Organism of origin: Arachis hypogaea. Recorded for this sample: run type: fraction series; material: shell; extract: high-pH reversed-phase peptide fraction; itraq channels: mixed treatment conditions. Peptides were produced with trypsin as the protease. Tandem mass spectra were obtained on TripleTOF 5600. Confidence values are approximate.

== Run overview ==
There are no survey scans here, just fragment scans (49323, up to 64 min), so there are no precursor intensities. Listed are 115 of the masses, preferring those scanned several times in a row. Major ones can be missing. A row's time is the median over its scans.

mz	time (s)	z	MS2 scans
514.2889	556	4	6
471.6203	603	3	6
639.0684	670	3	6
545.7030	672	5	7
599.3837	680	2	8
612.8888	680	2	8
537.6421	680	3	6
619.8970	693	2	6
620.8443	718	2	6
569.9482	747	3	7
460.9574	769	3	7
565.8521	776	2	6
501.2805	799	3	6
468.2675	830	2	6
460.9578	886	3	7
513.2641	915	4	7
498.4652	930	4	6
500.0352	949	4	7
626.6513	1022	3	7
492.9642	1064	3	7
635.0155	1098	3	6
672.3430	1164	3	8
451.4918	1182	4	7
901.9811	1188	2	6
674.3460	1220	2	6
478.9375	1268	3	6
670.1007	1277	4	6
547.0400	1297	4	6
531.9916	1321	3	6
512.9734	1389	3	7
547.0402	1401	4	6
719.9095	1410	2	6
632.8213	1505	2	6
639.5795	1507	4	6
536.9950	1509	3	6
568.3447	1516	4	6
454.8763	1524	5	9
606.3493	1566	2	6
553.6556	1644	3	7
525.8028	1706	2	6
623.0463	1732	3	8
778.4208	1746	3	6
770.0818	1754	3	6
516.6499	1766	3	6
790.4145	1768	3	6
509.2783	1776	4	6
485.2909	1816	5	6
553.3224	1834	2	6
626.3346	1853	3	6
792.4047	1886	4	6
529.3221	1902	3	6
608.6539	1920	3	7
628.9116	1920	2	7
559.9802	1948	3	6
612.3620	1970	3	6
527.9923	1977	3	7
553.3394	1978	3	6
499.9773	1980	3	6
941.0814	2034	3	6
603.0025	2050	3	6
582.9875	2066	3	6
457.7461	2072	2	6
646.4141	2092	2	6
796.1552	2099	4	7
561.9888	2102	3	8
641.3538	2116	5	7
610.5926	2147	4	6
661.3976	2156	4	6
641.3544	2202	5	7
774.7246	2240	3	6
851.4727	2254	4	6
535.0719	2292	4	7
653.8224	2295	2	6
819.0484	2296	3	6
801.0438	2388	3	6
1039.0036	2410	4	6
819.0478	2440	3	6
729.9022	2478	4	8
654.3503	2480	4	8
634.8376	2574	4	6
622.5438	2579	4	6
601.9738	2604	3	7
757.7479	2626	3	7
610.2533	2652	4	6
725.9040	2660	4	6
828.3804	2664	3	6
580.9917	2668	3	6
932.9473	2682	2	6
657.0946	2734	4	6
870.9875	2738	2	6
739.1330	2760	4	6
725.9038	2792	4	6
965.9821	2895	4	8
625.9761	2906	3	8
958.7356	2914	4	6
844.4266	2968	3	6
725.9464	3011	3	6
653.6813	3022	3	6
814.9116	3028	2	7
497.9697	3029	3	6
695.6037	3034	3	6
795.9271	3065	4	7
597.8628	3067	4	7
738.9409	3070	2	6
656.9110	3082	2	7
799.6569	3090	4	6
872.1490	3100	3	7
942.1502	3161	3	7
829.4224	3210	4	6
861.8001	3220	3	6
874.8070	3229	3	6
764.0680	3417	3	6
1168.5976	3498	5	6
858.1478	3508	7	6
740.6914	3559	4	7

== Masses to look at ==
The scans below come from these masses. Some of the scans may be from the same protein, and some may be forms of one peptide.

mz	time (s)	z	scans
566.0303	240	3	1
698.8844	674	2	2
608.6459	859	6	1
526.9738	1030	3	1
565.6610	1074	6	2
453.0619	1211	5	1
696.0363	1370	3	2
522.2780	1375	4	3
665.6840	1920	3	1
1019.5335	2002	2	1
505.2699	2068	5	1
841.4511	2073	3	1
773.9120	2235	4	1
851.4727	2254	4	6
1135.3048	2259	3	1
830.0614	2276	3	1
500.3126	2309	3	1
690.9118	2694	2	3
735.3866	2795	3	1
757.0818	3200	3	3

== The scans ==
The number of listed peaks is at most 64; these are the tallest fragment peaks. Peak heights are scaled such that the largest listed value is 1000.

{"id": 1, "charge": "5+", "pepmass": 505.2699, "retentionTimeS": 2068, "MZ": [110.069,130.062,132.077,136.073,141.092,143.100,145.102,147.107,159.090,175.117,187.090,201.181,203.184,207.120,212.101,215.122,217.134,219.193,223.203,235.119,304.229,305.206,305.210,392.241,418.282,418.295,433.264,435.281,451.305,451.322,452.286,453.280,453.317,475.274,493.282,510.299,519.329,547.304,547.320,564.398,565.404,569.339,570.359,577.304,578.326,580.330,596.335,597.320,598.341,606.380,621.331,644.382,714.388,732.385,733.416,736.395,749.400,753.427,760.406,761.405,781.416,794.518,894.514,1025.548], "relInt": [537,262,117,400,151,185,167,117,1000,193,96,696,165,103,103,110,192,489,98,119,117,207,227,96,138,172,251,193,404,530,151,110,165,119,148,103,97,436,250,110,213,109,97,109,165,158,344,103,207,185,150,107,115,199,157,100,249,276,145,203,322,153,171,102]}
Interpreted peaks: 175.117 is y1 +R, 621.331 is y5, 749.400 is y6 +Q, 433.264 is b1 +(itraq8)-Q, 547.320 is b2 +N, 781.416 is b4 +PH, 894.514 is b5 +L, 1025.548 is b6 +M, 577.304 is b7++ +Q, 519.329 is a2, 753.427 is a4, 110.069 is H immonium, 305.210 is whole tag
Sequence: (itraq8)-QNPHLMQLIQEHQADFLR
Reliability: confident, 99%

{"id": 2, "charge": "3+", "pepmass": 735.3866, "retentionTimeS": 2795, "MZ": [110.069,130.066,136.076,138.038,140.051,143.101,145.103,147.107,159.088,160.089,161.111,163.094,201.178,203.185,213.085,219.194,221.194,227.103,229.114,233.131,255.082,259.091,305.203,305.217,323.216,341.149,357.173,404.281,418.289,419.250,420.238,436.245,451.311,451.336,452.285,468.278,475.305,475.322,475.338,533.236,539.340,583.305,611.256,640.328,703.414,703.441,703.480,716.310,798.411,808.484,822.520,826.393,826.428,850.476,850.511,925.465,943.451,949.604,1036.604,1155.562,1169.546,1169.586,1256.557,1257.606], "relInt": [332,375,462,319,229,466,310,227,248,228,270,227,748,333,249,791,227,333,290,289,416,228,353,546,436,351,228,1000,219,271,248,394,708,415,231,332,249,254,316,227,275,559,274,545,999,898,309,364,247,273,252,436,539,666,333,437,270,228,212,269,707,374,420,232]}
Interpreted peaks: 451.311 is y1 +K(itraq8), 808.484 is y4 +DLE, 468.278 is b1 +(itraq8)-Y, 583.305 is b2 +N(deam), 640.328 is b3 +G, 826.393 is b4 +W, 925.465 is b5 +V, 1155.562 is b7 +TE, 798.411 is a4, 136.076 is Y immonium
Sequence: (itraq8)-YN(deam)GWVTELQDLEK(itraq8)
Reliability: confident, 99%

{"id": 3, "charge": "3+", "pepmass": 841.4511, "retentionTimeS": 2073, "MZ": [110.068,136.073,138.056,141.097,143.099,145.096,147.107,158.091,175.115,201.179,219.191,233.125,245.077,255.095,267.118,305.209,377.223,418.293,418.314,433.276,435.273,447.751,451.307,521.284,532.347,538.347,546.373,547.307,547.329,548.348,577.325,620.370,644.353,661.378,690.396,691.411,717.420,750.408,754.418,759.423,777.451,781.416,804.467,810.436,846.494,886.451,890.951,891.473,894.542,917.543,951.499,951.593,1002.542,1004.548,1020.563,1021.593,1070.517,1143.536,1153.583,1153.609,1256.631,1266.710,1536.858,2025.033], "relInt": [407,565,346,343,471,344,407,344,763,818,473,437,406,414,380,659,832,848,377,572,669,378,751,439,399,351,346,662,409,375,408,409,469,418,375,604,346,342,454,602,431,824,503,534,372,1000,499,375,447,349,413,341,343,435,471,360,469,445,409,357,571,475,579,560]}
Interpreted peaks: 435.273 is y3 +FLR, 886.451 is y7, 1143.536 is y9 +QE, 1256.631 is y10 +I, 433.276 is b1 +(itraq8)-Q, 547.307 is b2 +N, 781.416 is b4 +PH, 447.751 is b5++ +L, 1153.609 is b7 +MQ, 1266.710 is b8 +L, 690.396 is b9++ +I, 754.418 is b10++ +Q, 951.499 is b13++ +EHQ, 158.091 is y1-NH3, 810.436 is b11-NH3++
Sequence: (itraq8)-QNPHLMQLIQEHQADFLR
Reliability: confident, 99%

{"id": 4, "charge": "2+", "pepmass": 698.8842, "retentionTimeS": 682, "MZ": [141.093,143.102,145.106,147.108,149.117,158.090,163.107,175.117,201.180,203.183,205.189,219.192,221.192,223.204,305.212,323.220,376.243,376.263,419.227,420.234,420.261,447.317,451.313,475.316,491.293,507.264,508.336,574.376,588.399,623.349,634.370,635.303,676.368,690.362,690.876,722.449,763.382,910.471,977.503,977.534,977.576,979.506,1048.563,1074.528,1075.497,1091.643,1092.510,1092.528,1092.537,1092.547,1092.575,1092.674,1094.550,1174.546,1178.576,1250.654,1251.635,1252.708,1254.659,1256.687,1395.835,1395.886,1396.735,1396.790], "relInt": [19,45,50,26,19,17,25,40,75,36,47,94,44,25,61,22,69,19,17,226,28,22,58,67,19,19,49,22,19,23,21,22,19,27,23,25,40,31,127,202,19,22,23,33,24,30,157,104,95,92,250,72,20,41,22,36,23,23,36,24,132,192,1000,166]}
Interpreted peaks: 175.117 is y1 +R, 634.370 is y5, 977.503 is y8 +SQQ, 420.234 is b1 +(itraq8)-N(deam), 507.264 is b2 +S, 763.382 is b4 +QQ, 158.090 is y1-NH3, 1092.528 is b7-NH3, 690.362 is parent-NH3++, 1396.735 is parent, 305.212 is whole tag
Sequence: (itraq8)-N(deam)SQQFQALR
Reliability: tentative, 50%

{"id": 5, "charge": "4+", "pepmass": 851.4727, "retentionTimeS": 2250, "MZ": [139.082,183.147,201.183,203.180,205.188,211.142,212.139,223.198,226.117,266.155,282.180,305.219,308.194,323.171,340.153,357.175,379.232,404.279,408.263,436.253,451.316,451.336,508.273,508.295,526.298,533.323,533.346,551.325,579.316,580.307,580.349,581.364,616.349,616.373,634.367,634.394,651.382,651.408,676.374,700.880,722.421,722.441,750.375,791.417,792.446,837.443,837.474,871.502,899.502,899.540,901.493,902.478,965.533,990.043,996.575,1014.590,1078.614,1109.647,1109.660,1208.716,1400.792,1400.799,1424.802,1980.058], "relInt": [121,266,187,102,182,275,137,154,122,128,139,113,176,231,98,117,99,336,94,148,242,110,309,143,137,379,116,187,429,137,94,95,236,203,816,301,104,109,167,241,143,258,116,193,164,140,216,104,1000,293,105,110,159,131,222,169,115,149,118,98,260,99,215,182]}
Interpreted peaks: 451.316 is y1 +K(itraq8), 651.408 is y3 +AE, 722.441 is y4 +A, 837.474 is y5 +D, 965.533 is y6 +Q, 1078.614 is y7 +L, 1400.792 is y10 +PPQ, 700.880 is y10++, 990.043 is y16++, 404.279 is b1 +(itraq8)-V, 533.323 is b2 +E, 634.367 is b3 +T, 899.502 is b6 +PPA, 996.575 is b7 +P, 1109.647 is b8 +L, 1208.716 is b9 +V, 1424.802 is b11 +TD, 616.349 is b3-H2O, 226.117 is int. PQ, 282.180 is int. APL, 323.171 is int. PPQ, 357.175 is int. LQD, 379.232 is int. PAPL, 436.253 is int. PPQL, 579.316 is int. PPLAEA
Sequence: (itraq8)-VETPPAPLVTDPPLAEAPPQLQDAAEK(itraq8)
Reliability: confident, 99%

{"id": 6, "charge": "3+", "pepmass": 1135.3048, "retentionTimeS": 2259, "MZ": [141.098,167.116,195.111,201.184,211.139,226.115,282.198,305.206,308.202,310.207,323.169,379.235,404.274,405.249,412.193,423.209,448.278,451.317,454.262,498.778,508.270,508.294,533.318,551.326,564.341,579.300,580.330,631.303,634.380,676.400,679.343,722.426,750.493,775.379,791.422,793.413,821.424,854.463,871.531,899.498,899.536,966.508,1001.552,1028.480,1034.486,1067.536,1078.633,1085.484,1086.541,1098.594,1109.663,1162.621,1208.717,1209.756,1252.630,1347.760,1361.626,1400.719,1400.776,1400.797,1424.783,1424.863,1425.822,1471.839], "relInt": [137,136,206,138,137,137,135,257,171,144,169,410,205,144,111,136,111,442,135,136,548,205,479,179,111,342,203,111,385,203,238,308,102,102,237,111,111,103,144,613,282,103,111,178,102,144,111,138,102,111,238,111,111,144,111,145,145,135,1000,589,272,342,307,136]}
Interpreted peaks: 451.317 is y1 +K(itraq8), 722.426 is y4 +AAE, 1400.776 is y10, 404.274 is b1 +(itraq8)-V, 533.318 is b2 +E, 634.380 is b3 +T, 899.498 is b6 +PPA, 1109.663 is b8 +PL, 1208.717 is b9 +V, 1424.783 is b11 +TD, 323.169 is int. PPQ, 379.235 is int. PAPL
Sequence: (itraq8)-VETPPAPLVTDPPLAEAPPQLQDAAEK(itraq8) with an M+1 precursor
Reliability: fairly confident, 85%

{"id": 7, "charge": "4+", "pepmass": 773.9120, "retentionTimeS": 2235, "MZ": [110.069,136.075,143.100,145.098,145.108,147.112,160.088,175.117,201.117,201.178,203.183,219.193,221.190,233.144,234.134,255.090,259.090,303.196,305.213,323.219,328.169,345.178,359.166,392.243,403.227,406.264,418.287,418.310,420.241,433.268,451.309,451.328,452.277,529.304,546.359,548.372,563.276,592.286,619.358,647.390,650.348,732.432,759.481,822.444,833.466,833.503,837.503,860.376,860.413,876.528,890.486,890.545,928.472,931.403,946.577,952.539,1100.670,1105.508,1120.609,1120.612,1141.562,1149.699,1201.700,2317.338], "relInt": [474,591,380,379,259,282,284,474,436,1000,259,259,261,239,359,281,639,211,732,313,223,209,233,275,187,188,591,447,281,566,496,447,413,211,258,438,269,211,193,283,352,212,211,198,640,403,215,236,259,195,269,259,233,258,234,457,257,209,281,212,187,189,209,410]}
Interpreted peaks: 451.309 is y1 +K(itraq8), 837.503 is y5, 732.432 is b3 +(itraq8)-IWQ, 833.466 is b4 +T, 1201.700 is b8, 305.213 is whole tag
Sequence: (itraq8)-IWQTGPLTQEDSEALPANGSIEK(itraq8)
Reliability: tentative, 60%

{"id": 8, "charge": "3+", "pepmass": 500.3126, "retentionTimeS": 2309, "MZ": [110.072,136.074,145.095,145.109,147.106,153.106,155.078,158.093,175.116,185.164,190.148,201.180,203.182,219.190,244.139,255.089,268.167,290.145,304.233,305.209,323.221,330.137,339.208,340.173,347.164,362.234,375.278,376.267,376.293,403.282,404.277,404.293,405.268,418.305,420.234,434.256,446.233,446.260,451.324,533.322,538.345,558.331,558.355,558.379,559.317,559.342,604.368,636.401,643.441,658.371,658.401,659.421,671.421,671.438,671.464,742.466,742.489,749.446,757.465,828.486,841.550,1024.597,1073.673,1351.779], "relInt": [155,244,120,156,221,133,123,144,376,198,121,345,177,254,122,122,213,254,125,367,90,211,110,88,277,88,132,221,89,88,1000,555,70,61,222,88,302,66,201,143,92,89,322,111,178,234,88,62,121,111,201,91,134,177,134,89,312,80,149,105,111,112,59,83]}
Interpreted peaks: 175.116 is y1 +R, 290.145 is y2 +N(deam), 347.164 is y3 +G, 446.233 is y4 +V, 559.317 is y5 +I, 658.401 is y6 +V, 757.465 is y7 +V, 828.486 is y8 +A, 404.277 is b1 +(itraq8)-V, 558.355 is b3 +PG, 671.438 is b4 +L, 742.466 is b5 +A, 841.550 is b6 +V, 158.093 is y1-NH3, 330.137 is y3-NH3, 376.293 is a1, 643.441 is a4, 305.209 is whole tag
Sequence: (itraq8)-VPGLAVVIVGN(deam)R
Reliability: confident, 99%

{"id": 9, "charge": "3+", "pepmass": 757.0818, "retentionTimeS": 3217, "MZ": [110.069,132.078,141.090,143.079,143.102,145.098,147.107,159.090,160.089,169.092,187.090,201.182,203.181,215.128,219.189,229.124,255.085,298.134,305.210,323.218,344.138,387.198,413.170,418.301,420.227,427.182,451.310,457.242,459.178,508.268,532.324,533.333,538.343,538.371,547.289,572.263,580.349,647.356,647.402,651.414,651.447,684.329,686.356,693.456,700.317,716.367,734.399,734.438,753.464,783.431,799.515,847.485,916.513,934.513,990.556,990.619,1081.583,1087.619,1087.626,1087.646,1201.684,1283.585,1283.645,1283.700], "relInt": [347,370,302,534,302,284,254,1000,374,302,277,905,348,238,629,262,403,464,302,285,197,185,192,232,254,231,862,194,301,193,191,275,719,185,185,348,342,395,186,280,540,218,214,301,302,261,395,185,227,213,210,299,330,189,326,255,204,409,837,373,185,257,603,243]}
Interpreted peaks: 451.310 is y1 +K(itraq8), 538.343 is y2 +S, 647.356 is b3 +(itraq8)-NLD, 734.399 is b4 +S, 847.485 is b5 +I, 934.513 is b6 +S, 1081.583 is b7 +F, 1283.645 is b9 +SD, 916.513 is b6-H2O, 159.090 is W immonium, 305.210 is whole tag
Sequence: (itraq8)-NLDSISFSDWFISK(itraq8) with an M+2 precursor
Reliability: confident, 99%

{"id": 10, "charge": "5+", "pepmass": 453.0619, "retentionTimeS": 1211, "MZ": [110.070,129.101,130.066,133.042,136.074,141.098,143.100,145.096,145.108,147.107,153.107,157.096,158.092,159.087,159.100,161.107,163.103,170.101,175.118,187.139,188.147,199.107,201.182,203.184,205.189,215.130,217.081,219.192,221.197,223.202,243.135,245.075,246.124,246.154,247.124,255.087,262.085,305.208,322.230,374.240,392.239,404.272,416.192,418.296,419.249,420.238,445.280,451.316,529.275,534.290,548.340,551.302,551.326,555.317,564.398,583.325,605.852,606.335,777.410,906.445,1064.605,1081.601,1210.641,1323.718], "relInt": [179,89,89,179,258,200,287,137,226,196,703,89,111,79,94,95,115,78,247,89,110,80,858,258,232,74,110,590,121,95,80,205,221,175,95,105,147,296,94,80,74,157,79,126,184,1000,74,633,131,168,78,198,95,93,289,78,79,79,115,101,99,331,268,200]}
Interpreted peaks: 451.316 is y1 +K(itraq8), 564.398 is y2 +I, 420.238 is b1 +(itraq8)-D, 1081.601 is b4 +NK(itraq8)D, 1210.641 is b5 +E, 1323.718 is b6 +L, 392.239 is a1, 133.042 is C(cam) immonium, 305.208 is whole tag
Sequence: (itraq8)-DNK(itraq8)DELLTC(cam)IK(itraq8)
Reliability: confident, 99%

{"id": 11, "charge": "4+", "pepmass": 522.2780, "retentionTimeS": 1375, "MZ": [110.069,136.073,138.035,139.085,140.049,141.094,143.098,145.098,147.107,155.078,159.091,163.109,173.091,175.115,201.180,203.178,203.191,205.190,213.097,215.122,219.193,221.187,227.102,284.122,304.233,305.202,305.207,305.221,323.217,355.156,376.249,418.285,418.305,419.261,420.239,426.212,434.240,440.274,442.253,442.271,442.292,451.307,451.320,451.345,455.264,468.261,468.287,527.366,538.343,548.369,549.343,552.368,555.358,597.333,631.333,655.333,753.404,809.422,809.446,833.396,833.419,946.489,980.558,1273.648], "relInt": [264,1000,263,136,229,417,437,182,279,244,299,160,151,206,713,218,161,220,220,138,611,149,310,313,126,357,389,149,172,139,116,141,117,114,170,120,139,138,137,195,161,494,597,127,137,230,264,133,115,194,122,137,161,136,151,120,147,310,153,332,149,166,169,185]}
Interpreted peaks: 451.320 is y1 +K(itraq8), 552.368 is y2 +T, 631.333 is b2 +(itraq8)-YY, 833.396 is b4 +SD, 946.489 is b5 +L, 440.274 is a1, 136.073 is Y immonium
Sequence: (itraq8)-YYSDLAGPEYATK(itraq8)
Reliability: fairly confident, 90%

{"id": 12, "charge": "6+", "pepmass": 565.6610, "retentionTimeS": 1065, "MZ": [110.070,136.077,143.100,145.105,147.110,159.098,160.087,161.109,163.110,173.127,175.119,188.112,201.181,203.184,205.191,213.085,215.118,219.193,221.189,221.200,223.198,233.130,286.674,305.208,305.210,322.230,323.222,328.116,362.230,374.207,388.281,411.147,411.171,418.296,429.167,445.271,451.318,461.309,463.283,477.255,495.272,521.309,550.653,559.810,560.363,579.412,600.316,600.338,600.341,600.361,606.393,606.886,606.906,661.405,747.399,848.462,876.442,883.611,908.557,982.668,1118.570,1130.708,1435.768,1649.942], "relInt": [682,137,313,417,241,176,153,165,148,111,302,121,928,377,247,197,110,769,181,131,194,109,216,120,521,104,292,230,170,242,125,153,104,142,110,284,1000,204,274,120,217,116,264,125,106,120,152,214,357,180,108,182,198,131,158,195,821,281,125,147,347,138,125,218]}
Interpreted peaks: 451.318 is y1 +K(itraq8), 883.611 is y2 +K(itraq8), 982.668 is y3 +V, 606.886 is y5++ +TE, 362.230 is b1 +(itraq8)-G, 463.283 is b2 +T, 600.341 is b3 +H, 747.399 is b4 +F, 374.207 is b4++, 876.442 is b5 +E, 495.272 is b6++ +I, 1118.570 is b7 +E, 1649.942 is b9 +VK(itraq8), 550.653 is b9+++, 445.271 is b2-H2O, 600.316 is b8-H2O++, 110.070 is H immonium, 305.210 is whole tag
Sequence: (itraq8)-GTHFEIEVK(itraq8)PDDTVTEVK(itraq8)K(itraq8)
Reliability: confident, 99%

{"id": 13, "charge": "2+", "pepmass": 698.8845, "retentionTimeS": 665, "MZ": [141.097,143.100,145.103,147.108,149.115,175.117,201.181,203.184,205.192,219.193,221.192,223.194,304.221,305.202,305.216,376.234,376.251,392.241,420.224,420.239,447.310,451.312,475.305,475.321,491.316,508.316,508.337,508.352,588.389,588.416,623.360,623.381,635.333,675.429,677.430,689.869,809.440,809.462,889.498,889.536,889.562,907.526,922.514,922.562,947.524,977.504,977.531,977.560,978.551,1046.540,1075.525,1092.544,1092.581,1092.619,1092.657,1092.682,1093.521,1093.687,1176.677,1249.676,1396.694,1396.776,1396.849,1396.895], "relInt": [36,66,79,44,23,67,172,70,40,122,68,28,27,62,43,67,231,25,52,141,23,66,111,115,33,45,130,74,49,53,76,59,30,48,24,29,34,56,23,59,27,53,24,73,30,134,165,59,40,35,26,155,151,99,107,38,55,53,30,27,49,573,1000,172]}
Interpreted peaks: no assignments
Sequence: not identified

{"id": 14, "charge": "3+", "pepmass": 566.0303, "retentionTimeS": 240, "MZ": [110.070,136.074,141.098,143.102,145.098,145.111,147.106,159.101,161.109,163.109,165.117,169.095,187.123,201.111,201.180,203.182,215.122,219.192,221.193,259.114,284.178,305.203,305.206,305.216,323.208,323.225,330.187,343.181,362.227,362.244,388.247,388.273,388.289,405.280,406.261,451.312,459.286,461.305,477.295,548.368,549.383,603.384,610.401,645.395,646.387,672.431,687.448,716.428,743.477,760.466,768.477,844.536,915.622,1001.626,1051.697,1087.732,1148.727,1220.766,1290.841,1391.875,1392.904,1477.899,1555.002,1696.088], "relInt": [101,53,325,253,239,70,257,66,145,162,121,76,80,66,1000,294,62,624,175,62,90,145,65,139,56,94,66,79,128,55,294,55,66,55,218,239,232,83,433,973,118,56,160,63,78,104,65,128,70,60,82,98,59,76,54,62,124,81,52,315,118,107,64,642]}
Interpreted peaks: 451.312 is y1 +K(itraq8), 548.368 is y2 +P, 1051.697 is y4 +AK(itraq8), 610.401 is y6++ +PA, 1290.841 is y7 +A, 406.261 is b1 +(itraq8)-T, 477.295 is b2 +A, 645.395 is b4 +PA, 716.428 is b5 +A, 1148.727 is b6 +K(itraq8), 459.286 is b2-H2O, 1696.088 is parent, 672.431 is int. PAAK(itraq8)
Sequence: (itraq8)-TAPAAK(itraq8)PK(itraq8)
Reliability: confident, 99%

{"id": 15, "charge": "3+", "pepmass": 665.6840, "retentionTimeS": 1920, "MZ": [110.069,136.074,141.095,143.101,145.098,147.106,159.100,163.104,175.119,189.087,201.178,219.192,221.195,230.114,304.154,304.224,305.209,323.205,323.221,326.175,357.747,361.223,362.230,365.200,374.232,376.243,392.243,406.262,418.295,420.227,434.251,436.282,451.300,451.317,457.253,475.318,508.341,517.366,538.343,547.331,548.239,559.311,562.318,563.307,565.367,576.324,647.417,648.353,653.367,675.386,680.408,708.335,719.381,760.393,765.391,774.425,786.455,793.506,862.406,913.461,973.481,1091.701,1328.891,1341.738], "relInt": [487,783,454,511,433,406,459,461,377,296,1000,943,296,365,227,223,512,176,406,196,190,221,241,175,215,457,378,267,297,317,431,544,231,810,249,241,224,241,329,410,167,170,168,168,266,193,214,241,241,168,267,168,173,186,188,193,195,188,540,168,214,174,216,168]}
Interpreted peaks: no assignments
Sequence: unknown

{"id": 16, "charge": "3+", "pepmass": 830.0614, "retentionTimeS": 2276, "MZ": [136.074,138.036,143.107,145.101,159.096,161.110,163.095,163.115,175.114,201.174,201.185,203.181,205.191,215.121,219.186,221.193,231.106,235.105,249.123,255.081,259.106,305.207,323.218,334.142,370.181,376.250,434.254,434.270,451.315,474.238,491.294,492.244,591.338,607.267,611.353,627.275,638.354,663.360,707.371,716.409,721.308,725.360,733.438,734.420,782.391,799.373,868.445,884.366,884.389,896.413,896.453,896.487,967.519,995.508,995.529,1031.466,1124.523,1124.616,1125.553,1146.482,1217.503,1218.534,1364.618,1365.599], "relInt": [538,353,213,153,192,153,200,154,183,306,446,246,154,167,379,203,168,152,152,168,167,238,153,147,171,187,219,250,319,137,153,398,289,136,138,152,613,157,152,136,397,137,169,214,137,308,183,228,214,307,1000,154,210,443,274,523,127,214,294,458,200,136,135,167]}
Interpreted peaks: 492.244 is y4, 607.267 is y5 +D, 721.308 is y6 +N, 884.366 is y7 +Y, 1146.482 is y9 +DF, 1217.503 is y10 +A, 434.254 is b1 +(itraq8)-E, 638.354 is b3 +GF, 782.391 is b5 +SG, 896.453 is b6 +N, 995.508 is b7 +V, 474.238 is y4-H2O, 707.371 is b4-H2O, 868.445 is a6, 967.519 is a7, 334.142 is int. FAD, 136.074 is Y immonium
Sequence: (itraq8)-EGFSGNVEFADFYNDSTER
Reliability: fairly confident, 90%

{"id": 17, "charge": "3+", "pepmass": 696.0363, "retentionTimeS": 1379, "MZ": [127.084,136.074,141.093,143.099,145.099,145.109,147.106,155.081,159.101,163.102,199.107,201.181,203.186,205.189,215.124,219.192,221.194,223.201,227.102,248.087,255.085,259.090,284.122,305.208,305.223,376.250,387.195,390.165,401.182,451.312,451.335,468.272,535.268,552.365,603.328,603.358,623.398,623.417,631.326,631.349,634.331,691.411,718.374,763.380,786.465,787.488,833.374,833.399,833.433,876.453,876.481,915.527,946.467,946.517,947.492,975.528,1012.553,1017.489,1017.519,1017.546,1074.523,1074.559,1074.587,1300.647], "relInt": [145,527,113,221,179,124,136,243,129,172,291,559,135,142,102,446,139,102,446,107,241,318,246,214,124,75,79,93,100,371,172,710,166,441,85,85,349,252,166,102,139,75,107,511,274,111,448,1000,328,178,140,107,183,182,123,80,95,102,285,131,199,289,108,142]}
Same neutral mass as scan 11, in a different charge state and at about the same time. Recurring here: that scan's b4, b5, y1 and y2.
Interpreted peaks: 451.312 is y1 +K(itraq8), 552.365 is y2 +T, 623.398 is y3 +A, 786.465 is y4 +Y, 915.527 is y5 +E, 1012.553 is y6 +P, 468.272 is b1 +(itraq8)-Y, 631.349 is b2 +Y, 718.374 is b3 +S, 833.399 is b4 +D, 946.467 is b5 +L, 1017.519 is b6 +A, 1074.559 is b7 +G, 1300.647 is b9 +PE, 284.122 is int. GPE, 390.165 is int. PEY, 136.074 is Y immonium
Sequence: (itraq8)-YYSDLAGPEYATK(itraq8)
Reliability: confident, 99%

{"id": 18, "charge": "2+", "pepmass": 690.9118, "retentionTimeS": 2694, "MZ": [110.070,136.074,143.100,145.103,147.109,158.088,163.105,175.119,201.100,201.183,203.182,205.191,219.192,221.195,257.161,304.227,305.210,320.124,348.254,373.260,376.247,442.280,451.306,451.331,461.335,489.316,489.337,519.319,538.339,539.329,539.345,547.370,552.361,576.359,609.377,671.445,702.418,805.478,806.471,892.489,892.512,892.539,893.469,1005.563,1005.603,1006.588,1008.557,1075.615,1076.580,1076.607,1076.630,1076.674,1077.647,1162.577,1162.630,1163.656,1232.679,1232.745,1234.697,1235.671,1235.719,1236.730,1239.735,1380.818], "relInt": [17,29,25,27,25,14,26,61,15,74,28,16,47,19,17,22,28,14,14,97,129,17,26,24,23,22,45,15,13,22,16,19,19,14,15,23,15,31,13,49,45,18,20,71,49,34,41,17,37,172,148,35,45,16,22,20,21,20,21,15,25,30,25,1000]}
Interpreted peaks: 175.119 is y1 +R, 373.260 is y3 +VV, 892.489 is y8, 1005.563 is y9 +I, 376.247 is b1 +(itraq8)-A, 489.337 is b2 +I, 576.359 is b3 +S, 1008.557 is b7, 257.161 is y2-NH3, 671.445 is b4-H2O, 348.254 is a1, 461.335 is a2, 1380.818 is parent, 305.210 is whole tag
Sequence: (itraq8)-AISLFGDVVR
Reliability: confident, 99%

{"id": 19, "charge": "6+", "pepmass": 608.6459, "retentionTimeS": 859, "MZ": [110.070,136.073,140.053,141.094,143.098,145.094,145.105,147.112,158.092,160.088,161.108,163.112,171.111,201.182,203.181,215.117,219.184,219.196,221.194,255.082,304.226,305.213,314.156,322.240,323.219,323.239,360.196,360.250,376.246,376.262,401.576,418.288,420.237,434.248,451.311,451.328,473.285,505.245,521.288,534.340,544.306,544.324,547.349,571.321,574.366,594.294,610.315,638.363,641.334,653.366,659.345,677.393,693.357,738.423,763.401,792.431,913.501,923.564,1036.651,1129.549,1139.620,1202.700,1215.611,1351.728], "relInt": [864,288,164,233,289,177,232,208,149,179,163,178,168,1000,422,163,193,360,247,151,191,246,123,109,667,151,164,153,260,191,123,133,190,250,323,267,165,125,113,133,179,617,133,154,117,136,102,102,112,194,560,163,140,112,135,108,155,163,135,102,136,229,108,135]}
Interpreted peaks: no assignments
Sequence: none found

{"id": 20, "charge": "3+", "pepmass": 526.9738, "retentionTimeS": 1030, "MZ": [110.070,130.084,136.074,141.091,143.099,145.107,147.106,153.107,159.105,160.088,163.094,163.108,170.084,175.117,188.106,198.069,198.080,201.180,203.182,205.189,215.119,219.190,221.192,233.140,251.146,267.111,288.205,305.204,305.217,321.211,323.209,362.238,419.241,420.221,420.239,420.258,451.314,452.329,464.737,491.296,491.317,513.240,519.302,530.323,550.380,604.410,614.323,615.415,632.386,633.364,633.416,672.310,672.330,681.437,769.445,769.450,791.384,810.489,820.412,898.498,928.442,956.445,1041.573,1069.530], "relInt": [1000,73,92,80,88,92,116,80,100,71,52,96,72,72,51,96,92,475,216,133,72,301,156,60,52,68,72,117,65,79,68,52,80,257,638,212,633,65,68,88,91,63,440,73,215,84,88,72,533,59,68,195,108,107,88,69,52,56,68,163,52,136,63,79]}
Interpreted peaks: 451.314 is y1 +K(itraq8), 550.380 is y2 +V, 681.437 is y3 +M, 420.239 is b1 +(itraq8)-D, 519.302 is b2 +V, 632.386 is b3 +L, 769.450 is b4 +H, 898.498 is b5 +E, 491.317 is a2, 110.070 is H immonium
Sequence: (itraq8)-DVLHEMVK(itraq8)
Reliability: confident, 99%

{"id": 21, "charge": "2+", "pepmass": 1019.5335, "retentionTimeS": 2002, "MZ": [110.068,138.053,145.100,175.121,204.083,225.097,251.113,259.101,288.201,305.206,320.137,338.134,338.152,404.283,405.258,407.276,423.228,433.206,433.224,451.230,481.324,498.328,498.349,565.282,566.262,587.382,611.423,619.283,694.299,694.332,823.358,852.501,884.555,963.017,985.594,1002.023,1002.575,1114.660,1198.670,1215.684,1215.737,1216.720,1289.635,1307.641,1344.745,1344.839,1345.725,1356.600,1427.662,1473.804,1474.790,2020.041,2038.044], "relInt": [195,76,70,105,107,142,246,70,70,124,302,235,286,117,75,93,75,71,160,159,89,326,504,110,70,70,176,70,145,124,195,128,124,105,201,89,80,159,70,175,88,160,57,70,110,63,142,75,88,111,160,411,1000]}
Interpreted peaks: 175.121 is y1 +R, 288.201 is y2 +L, 498.349 is y4 +PL, 611.423 is y5 +I, 884.555 is y8 +TTA, 985.594 is y9 +T, 1114.660 is y10 +E, 1215.684 is y11 +T, 1344.745 is y12 +E, 1473.804 is y13 +E, 963.017 is y17++, 251.113 is b2 +(ac)-AH, 338.152 is b3 +S, 451.230 is b4 +I, 565.282 is b5 +N, 694.332 is b6 +E, 823.358 is b7 +E, 1356.600 is b12, 1427.662 is b13 +A, 481.324 is y4-NH3, 1198.670 is y11-NH3, 320.137 is b3-H2O, 433.224 is b4-H2O, 619.283 is b11-H2O++, 225.097 is int. HS, 110.068 is H immonium
Sequence: (ac)-AHSINEETETTTAIPLLR
Reliability: confident, 99%

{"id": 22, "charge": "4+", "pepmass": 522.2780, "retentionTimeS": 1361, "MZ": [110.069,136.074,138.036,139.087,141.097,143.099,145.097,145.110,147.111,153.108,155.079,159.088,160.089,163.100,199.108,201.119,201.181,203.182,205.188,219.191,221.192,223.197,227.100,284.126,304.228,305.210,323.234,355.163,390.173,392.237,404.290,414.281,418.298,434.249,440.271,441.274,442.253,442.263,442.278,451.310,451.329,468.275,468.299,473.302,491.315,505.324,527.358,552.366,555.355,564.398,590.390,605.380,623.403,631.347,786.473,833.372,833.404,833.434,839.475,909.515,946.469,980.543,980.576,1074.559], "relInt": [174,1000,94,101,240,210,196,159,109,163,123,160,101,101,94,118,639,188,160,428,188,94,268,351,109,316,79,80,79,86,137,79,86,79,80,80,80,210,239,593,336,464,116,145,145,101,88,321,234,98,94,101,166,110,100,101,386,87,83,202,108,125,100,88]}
Same precursor as scan 11 and at about the same time. The peaks in common include scan 11's b2, b4, b5, y1 and y2.
Interpreted peaks: 451.310 is y1 +K(itraq8), 552.366 is y2 +T, 623.403 is y3 +A, 786.473 is y4 +Y, 468.275 is b1 +(itraq8)-Y, 631.347 is b2 +Y, 833.404 is b4 +SD, 946.469 is b5 +L, 1074.559 is b7 +AG, 284.126 is int. GPE, 355.163 is int. AGPE, 136.074 is Y immonium, 305.210 is whole tag
Sequence: (itraq8)-YYSDLAGPEYATK(itraq8)
Reliability: confident, 99%

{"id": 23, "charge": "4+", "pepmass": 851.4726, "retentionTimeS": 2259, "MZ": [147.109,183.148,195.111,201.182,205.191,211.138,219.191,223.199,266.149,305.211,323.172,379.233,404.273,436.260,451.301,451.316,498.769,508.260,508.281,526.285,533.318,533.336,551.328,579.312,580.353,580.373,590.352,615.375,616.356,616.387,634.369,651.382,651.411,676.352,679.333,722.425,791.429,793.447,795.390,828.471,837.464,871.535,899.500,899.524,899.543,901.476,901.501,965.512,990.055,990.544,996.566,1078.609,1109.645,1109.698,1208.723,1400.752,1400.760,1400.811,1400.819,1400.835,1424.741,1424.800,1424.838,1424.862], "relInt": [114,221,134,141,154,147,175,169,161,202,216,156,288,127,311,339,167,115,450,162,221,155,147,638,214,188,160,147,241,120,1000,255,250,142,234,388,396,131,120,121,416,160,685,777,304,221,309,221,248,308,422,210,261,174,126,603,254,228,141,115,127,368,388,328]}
The same precursor as scan 5 and at about the same time. Shared peaks include that scan's b9, b11, y1, y4, y5, y6, y7 and y16++.
Interpreted peaks: 451.316 is y1 +K(itraq8), 580.353 is y2 +E, 722.425 is y4 +AA, 837.464 is y5 +D, 965.512 is y6 +Q, 1078.609 is y7 +L, 1400.760 is y10 +PPQ, 990.055 is y16++, 533.318 is b2 +(itraq8)-VE, 634.369 is b3 +T, 828.471 is b5 +PP, 899.524 is b6 +A, 996.566 is b7 +P, 1109.645 is b8 +L, 1208.723 is b9 +V, 1424.800 is b11 +TD, 616.356 is b3-H2O, 266.149 is int. PPA, 323.172 is int. PPQ, 379.233 is int. PAPL, 526.285 is int. PLVTD, 579.312 is int. PPLAEA, 679.333 is int. PPQLQD, 305.211 is whole tag
Sequence: (itraq8)-VETPPAPLVTDPPLAEAPPQLQDAAEK(itraq8)
Reliability: confident, 99%

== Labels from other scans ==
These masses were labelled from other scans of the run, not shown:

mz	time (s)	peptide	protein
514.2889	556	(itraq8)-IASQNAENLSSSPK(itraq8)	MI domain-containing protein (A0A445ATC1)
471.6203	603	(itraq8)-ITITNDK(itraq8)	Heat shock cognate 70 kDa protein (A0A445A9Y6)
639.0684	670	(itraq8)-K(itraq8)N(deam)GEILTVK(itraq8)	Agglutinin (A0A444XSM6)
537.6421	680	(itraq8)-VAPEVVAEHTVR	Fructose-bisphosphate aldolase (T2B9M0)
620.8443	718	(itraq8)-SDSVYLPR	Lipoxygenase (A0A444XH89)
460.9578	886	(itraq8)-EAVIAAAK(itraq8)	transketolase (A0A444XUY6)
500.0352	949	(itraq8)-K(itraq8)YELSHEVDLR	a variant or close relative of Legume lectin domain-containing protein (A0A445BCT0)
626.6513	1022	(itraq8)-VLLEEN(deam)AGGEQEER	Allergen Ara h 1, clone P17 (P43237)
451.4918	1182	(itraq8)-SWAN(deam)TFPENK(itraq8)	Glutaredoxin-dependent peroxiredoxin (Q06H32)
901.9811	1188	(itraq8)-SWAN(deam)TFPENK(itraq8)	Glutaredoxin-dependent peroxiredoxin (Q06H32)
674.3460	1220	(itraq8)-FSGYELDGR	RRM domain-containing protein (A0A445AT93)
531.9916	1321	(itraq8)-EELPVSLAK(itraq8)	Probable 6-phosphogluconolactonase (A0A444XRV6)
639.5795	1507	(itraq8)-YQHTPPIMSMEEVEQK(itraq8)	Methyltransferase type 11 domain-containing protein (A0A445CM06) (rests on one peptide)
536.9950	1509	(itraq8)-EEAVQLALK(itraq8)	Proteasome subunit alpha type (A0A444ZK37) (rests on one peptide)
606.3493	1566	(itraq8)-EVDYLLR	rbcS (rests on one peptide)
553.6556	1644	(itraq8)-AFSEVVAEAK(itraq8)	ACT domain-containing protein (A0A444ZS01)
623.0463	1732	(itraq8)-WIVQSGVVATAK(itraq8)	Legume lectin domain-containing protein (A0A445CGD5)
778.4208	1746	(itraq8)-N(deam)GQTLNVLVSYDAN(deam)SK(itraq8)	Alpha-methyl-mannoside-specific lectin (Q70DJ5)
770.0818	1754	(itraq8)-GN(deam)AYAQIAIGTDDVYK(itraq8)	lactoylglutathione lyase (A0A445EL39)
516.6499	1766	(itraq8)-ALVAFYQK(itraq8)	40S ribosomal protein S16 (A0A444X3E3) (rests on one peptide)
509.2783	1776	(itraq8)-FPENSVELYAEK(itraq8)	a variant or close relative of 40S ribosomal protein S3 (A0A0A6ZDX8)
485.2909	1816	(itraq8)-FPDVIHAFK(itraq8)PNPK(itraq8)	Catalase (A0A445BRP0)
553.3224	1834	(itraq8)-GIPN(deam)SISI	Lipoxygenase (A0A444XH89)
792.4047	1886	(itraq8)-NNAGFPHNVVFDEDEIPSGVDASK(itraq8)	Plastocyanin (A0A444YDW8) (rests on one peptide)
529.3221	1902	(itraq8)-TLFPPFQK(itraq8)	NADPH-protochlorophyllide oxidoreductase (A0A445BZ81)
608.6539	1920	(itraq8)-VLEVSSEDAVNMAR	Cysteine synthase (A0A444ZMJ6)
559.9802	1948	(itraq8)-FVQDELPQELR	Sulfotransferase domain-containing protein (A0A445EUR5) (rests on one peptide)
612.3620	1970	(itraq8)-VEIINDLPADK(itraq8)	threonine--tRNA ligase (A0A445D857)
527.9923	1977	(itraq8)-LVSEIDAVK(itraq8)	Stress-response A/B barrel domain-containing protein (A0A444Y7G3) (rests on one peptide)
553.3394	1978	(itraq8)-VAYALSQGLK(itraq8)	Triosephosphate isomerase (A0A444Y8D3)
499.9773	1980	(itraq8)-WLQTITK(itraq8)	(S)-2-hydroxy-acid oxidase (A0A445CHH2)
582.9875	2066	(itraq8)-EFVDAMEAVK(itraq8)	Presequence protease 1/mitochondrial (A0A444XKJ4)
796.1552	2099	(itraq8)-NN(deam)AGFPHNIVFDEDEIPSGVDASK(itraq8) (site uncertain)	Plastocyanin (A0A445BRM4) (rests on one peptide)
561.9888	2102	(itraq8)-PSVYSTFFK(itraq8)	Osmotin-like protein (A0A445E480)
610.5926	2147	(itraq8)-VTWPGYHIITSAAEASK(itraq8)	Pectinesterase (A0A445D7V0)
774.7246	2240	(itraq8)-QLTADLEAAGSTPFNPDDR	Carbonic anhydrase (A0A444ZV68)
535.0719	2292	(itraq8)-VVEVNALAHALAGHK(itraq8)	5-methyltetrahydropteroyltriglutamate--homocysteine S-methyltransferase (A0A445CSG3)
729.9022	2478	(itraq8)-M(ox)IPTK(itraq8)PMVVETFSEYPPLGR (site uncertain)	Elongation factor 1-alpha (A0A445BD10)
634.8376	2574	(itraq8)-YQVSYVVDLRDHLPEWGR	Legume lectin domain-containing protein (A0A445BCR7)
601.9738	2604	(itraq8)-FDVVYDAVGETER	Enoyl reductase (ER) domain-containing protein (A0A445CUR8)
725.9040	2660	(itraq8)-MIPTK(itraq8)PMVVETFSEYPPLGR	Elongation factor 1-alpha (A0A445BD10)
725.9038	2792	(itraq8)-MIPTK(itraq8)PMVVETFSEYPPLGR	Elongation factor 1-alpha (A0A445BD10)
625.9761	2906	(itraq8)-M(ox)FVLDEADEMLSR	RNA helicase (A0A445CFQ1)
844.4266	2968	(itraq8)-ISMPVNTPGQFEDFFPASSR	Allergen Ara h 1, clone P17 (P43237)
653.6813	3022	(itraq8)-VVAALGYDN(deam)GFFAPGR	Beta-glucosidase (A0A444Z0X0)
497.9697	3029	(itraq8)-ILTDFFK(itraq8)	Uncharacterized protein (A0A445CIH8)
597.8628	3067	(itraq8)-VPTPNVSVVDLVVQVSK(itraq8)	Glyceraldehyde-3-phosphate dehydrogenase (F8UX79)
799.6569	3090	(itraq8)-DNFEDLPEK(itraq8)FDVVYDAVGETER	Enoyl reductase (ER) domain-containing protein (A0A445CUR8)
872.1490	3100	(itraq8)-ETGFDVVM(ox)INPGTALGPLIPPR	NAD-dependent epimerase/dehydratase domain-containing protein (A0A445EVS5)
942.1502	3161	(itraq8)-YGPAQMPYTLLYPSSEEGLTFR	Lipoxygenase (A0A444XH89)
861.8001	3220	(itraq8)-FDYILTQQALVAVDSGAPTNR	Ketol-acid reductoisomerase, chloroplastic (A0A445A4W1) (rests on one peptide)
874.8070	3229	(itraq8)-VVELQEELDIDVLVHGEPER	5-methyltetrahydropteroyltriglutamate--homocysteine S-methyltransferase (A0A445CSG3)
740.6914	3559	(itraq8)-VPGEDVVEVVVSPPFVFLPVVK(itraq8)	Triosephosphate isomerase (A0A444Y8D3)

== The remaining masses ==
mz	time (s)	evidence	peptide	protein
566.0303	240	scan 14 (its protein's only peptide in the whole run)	(itraq8)-TAPAAK(itraq8)PK(itraq8)	H15 domain-containing protein (A0A445CKB3) (rests on one peptide)
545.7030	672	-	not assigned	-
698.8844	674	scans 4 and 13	(itraq8)-N(deam)SQQFQALR (uncertain)	Ubiquitin receptor RAD23 (A0A445BEN5), if the peptide is right
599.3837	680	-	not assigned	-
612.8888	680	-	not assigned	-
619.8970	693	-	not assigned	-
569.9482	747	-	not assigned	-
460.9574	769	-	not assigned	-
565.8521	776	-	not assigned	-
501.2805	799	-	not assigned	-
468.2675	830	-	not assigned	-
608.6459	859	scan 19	not assigned	-
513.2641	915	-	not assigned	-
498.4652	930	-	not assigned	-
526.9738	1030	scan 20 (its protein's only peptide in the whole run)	(itraq8)-DVLHEMVK(itraq8)	VHS domain-containing protein (A0A444YUC2) (rests on one peptide)
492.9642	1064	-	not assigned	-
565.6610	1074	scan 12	(itraq8)-GTHFEIEVK(itraq8)PDDTVTEVK(itraq8)K(itraq8)	Ubiquitin receptor RAD23 (A0A445BEN5)
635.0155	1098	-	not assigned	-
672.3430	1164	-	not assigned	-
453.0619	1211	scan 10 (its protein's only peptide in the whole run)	(itraq8)-DNK(itraq8)DELLTC(cam)IK(itraq8)	MD-2-related lipid-recognition domain-containing protein (A0A445E1E3) (rests on one peptide)
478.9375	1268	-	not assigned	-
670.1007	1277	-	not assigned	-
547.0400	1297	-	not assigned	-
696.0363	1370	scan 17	(itraq8)-YYSDLAGPEYATK(itraq8)	Mitochondrial phosphate carrier protein (A0A444YS77)
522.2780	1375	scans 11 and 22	(itraq8)-YYSDLAGPEYATK(itraq8)	Mitochondrial phosphate carrier protein (A0A444YS77)
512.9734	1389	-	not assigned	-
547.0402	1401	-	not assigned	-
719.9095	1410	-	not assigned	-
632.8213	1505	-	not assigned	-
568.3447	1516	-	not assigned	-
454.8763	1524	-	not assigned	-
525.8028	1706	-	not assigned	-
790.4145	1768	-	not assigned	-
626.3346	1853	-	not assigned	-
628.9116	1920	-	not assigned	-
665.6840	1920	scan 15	not assigned	-
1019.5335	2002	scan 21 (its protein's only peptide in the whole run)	(ac)-AHSINEETETTTAIPLLR	Molybdate transporter (A0A445BQB1) (rests on one peptide)
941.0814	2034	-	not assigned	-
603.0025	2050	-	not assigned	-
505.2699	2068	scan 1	(itraq8)-QNPHLMQLIQEHQADFLR	a variant or close relative of Ubiquitin receptor RAD23 (A0A445BEN5)
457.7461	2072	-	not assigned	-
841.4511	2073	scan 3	(itraq8)-QNPHLMQLIQEHQADFLR	a variant or close relative of Ubiquitin receptor RAD23 (A0A445BEN5)
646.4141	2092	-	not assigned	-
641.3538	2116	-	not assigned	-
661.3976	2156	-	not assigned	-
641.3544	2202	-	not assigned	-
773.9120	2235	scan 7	(itraq8)-IWQTGPLTQEDSEALPANGSIEK(itraq8) (uncertain)	Serine-threonine kinase receptor-associated protein (A0A444WXJ6), if the peptide is right
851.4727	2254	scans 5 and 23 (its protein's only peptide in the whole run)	(itraq8)-VETPPAPLVTDPPLAEAPPQLQDAAEK(itraq8)	Remorin C-terminal domain-containing protein (A0A445BQV4) (rests on one peptide)
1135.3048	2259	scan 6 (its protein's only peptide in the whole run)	(itraq8)-VETPPAPLVTDPPLAEAPPQLQDAAEK(itraq8) with an M+1 precursor	Remorin C-terminal domain-containing protein (A0A445BQV4) (rests on one peptide)
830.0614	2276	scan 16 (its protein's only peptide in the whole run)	(itraq8)-EGFSGNVEFADFYNDSTER	CG-1 domain-containing protein (A0A445BAK6) (rests on one peptide)
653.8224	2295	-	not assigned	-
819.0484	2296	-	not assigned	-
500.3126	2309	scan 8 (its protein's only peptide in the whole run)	(itraq8)-VPGLAVVIVGN(deam)R	Uncharacterized protein (A0A444YI88) (rests on one peptide)
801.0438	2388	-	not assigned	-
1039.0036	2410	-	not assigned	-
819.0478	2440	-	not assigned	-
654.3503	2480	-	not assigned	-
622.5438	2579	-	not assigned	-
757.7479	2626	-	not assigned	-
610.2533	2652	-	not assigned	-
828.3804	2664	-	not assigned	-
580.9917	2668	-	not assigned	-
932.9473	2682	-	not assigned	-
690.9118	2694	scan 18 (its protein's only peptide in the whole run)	(itraq8)-AISLFGDVVR	Damage-control phosphatase ARMT1-like metal-binding domain-containing protein (A0A444YYF0) (rests on one peptide)
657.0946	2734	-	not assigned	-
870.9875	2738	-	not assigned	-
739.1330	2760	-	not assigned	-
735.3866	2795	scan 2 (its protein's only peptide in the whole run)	(itraq8)-YN(deam)GWVTELQDLEK(itraq8)	Zeta-carotene desaturase (A0A445BJQ8) (rests on one peptide)
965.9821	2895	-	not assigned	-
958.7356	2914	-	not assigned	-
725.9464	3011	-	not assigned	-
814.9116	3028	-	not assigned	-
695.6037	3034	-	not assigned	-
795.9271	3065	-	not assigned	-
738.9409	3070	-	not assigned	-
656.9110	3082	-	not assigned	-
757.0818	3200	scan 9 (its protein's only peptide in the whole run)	(itraq8)-NLDSISFSDWFISK(itraq8) with an M+2 precursor	Zeta-carotene desaturase (A0A445BJQ8) (rests on one peptide)
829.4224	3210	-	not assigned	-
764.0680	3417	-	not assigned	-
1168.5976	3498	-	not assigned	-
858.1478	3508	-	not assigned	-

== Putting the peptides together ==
- Scans 1, 3 and 12: 2 peptides of Ubiquitin receptor RAD23 (Ahy_A09g042019, A0A445BEN5) or of its close relatives. Scan 4 may belong here too.
- Scans 2 and 9: 2 peptides of Zeta-carotene desaturase (Ahy_A09g044218, A0A445BJQ8). These scans cover residues 207-220 and 374-386 of its 564 residues.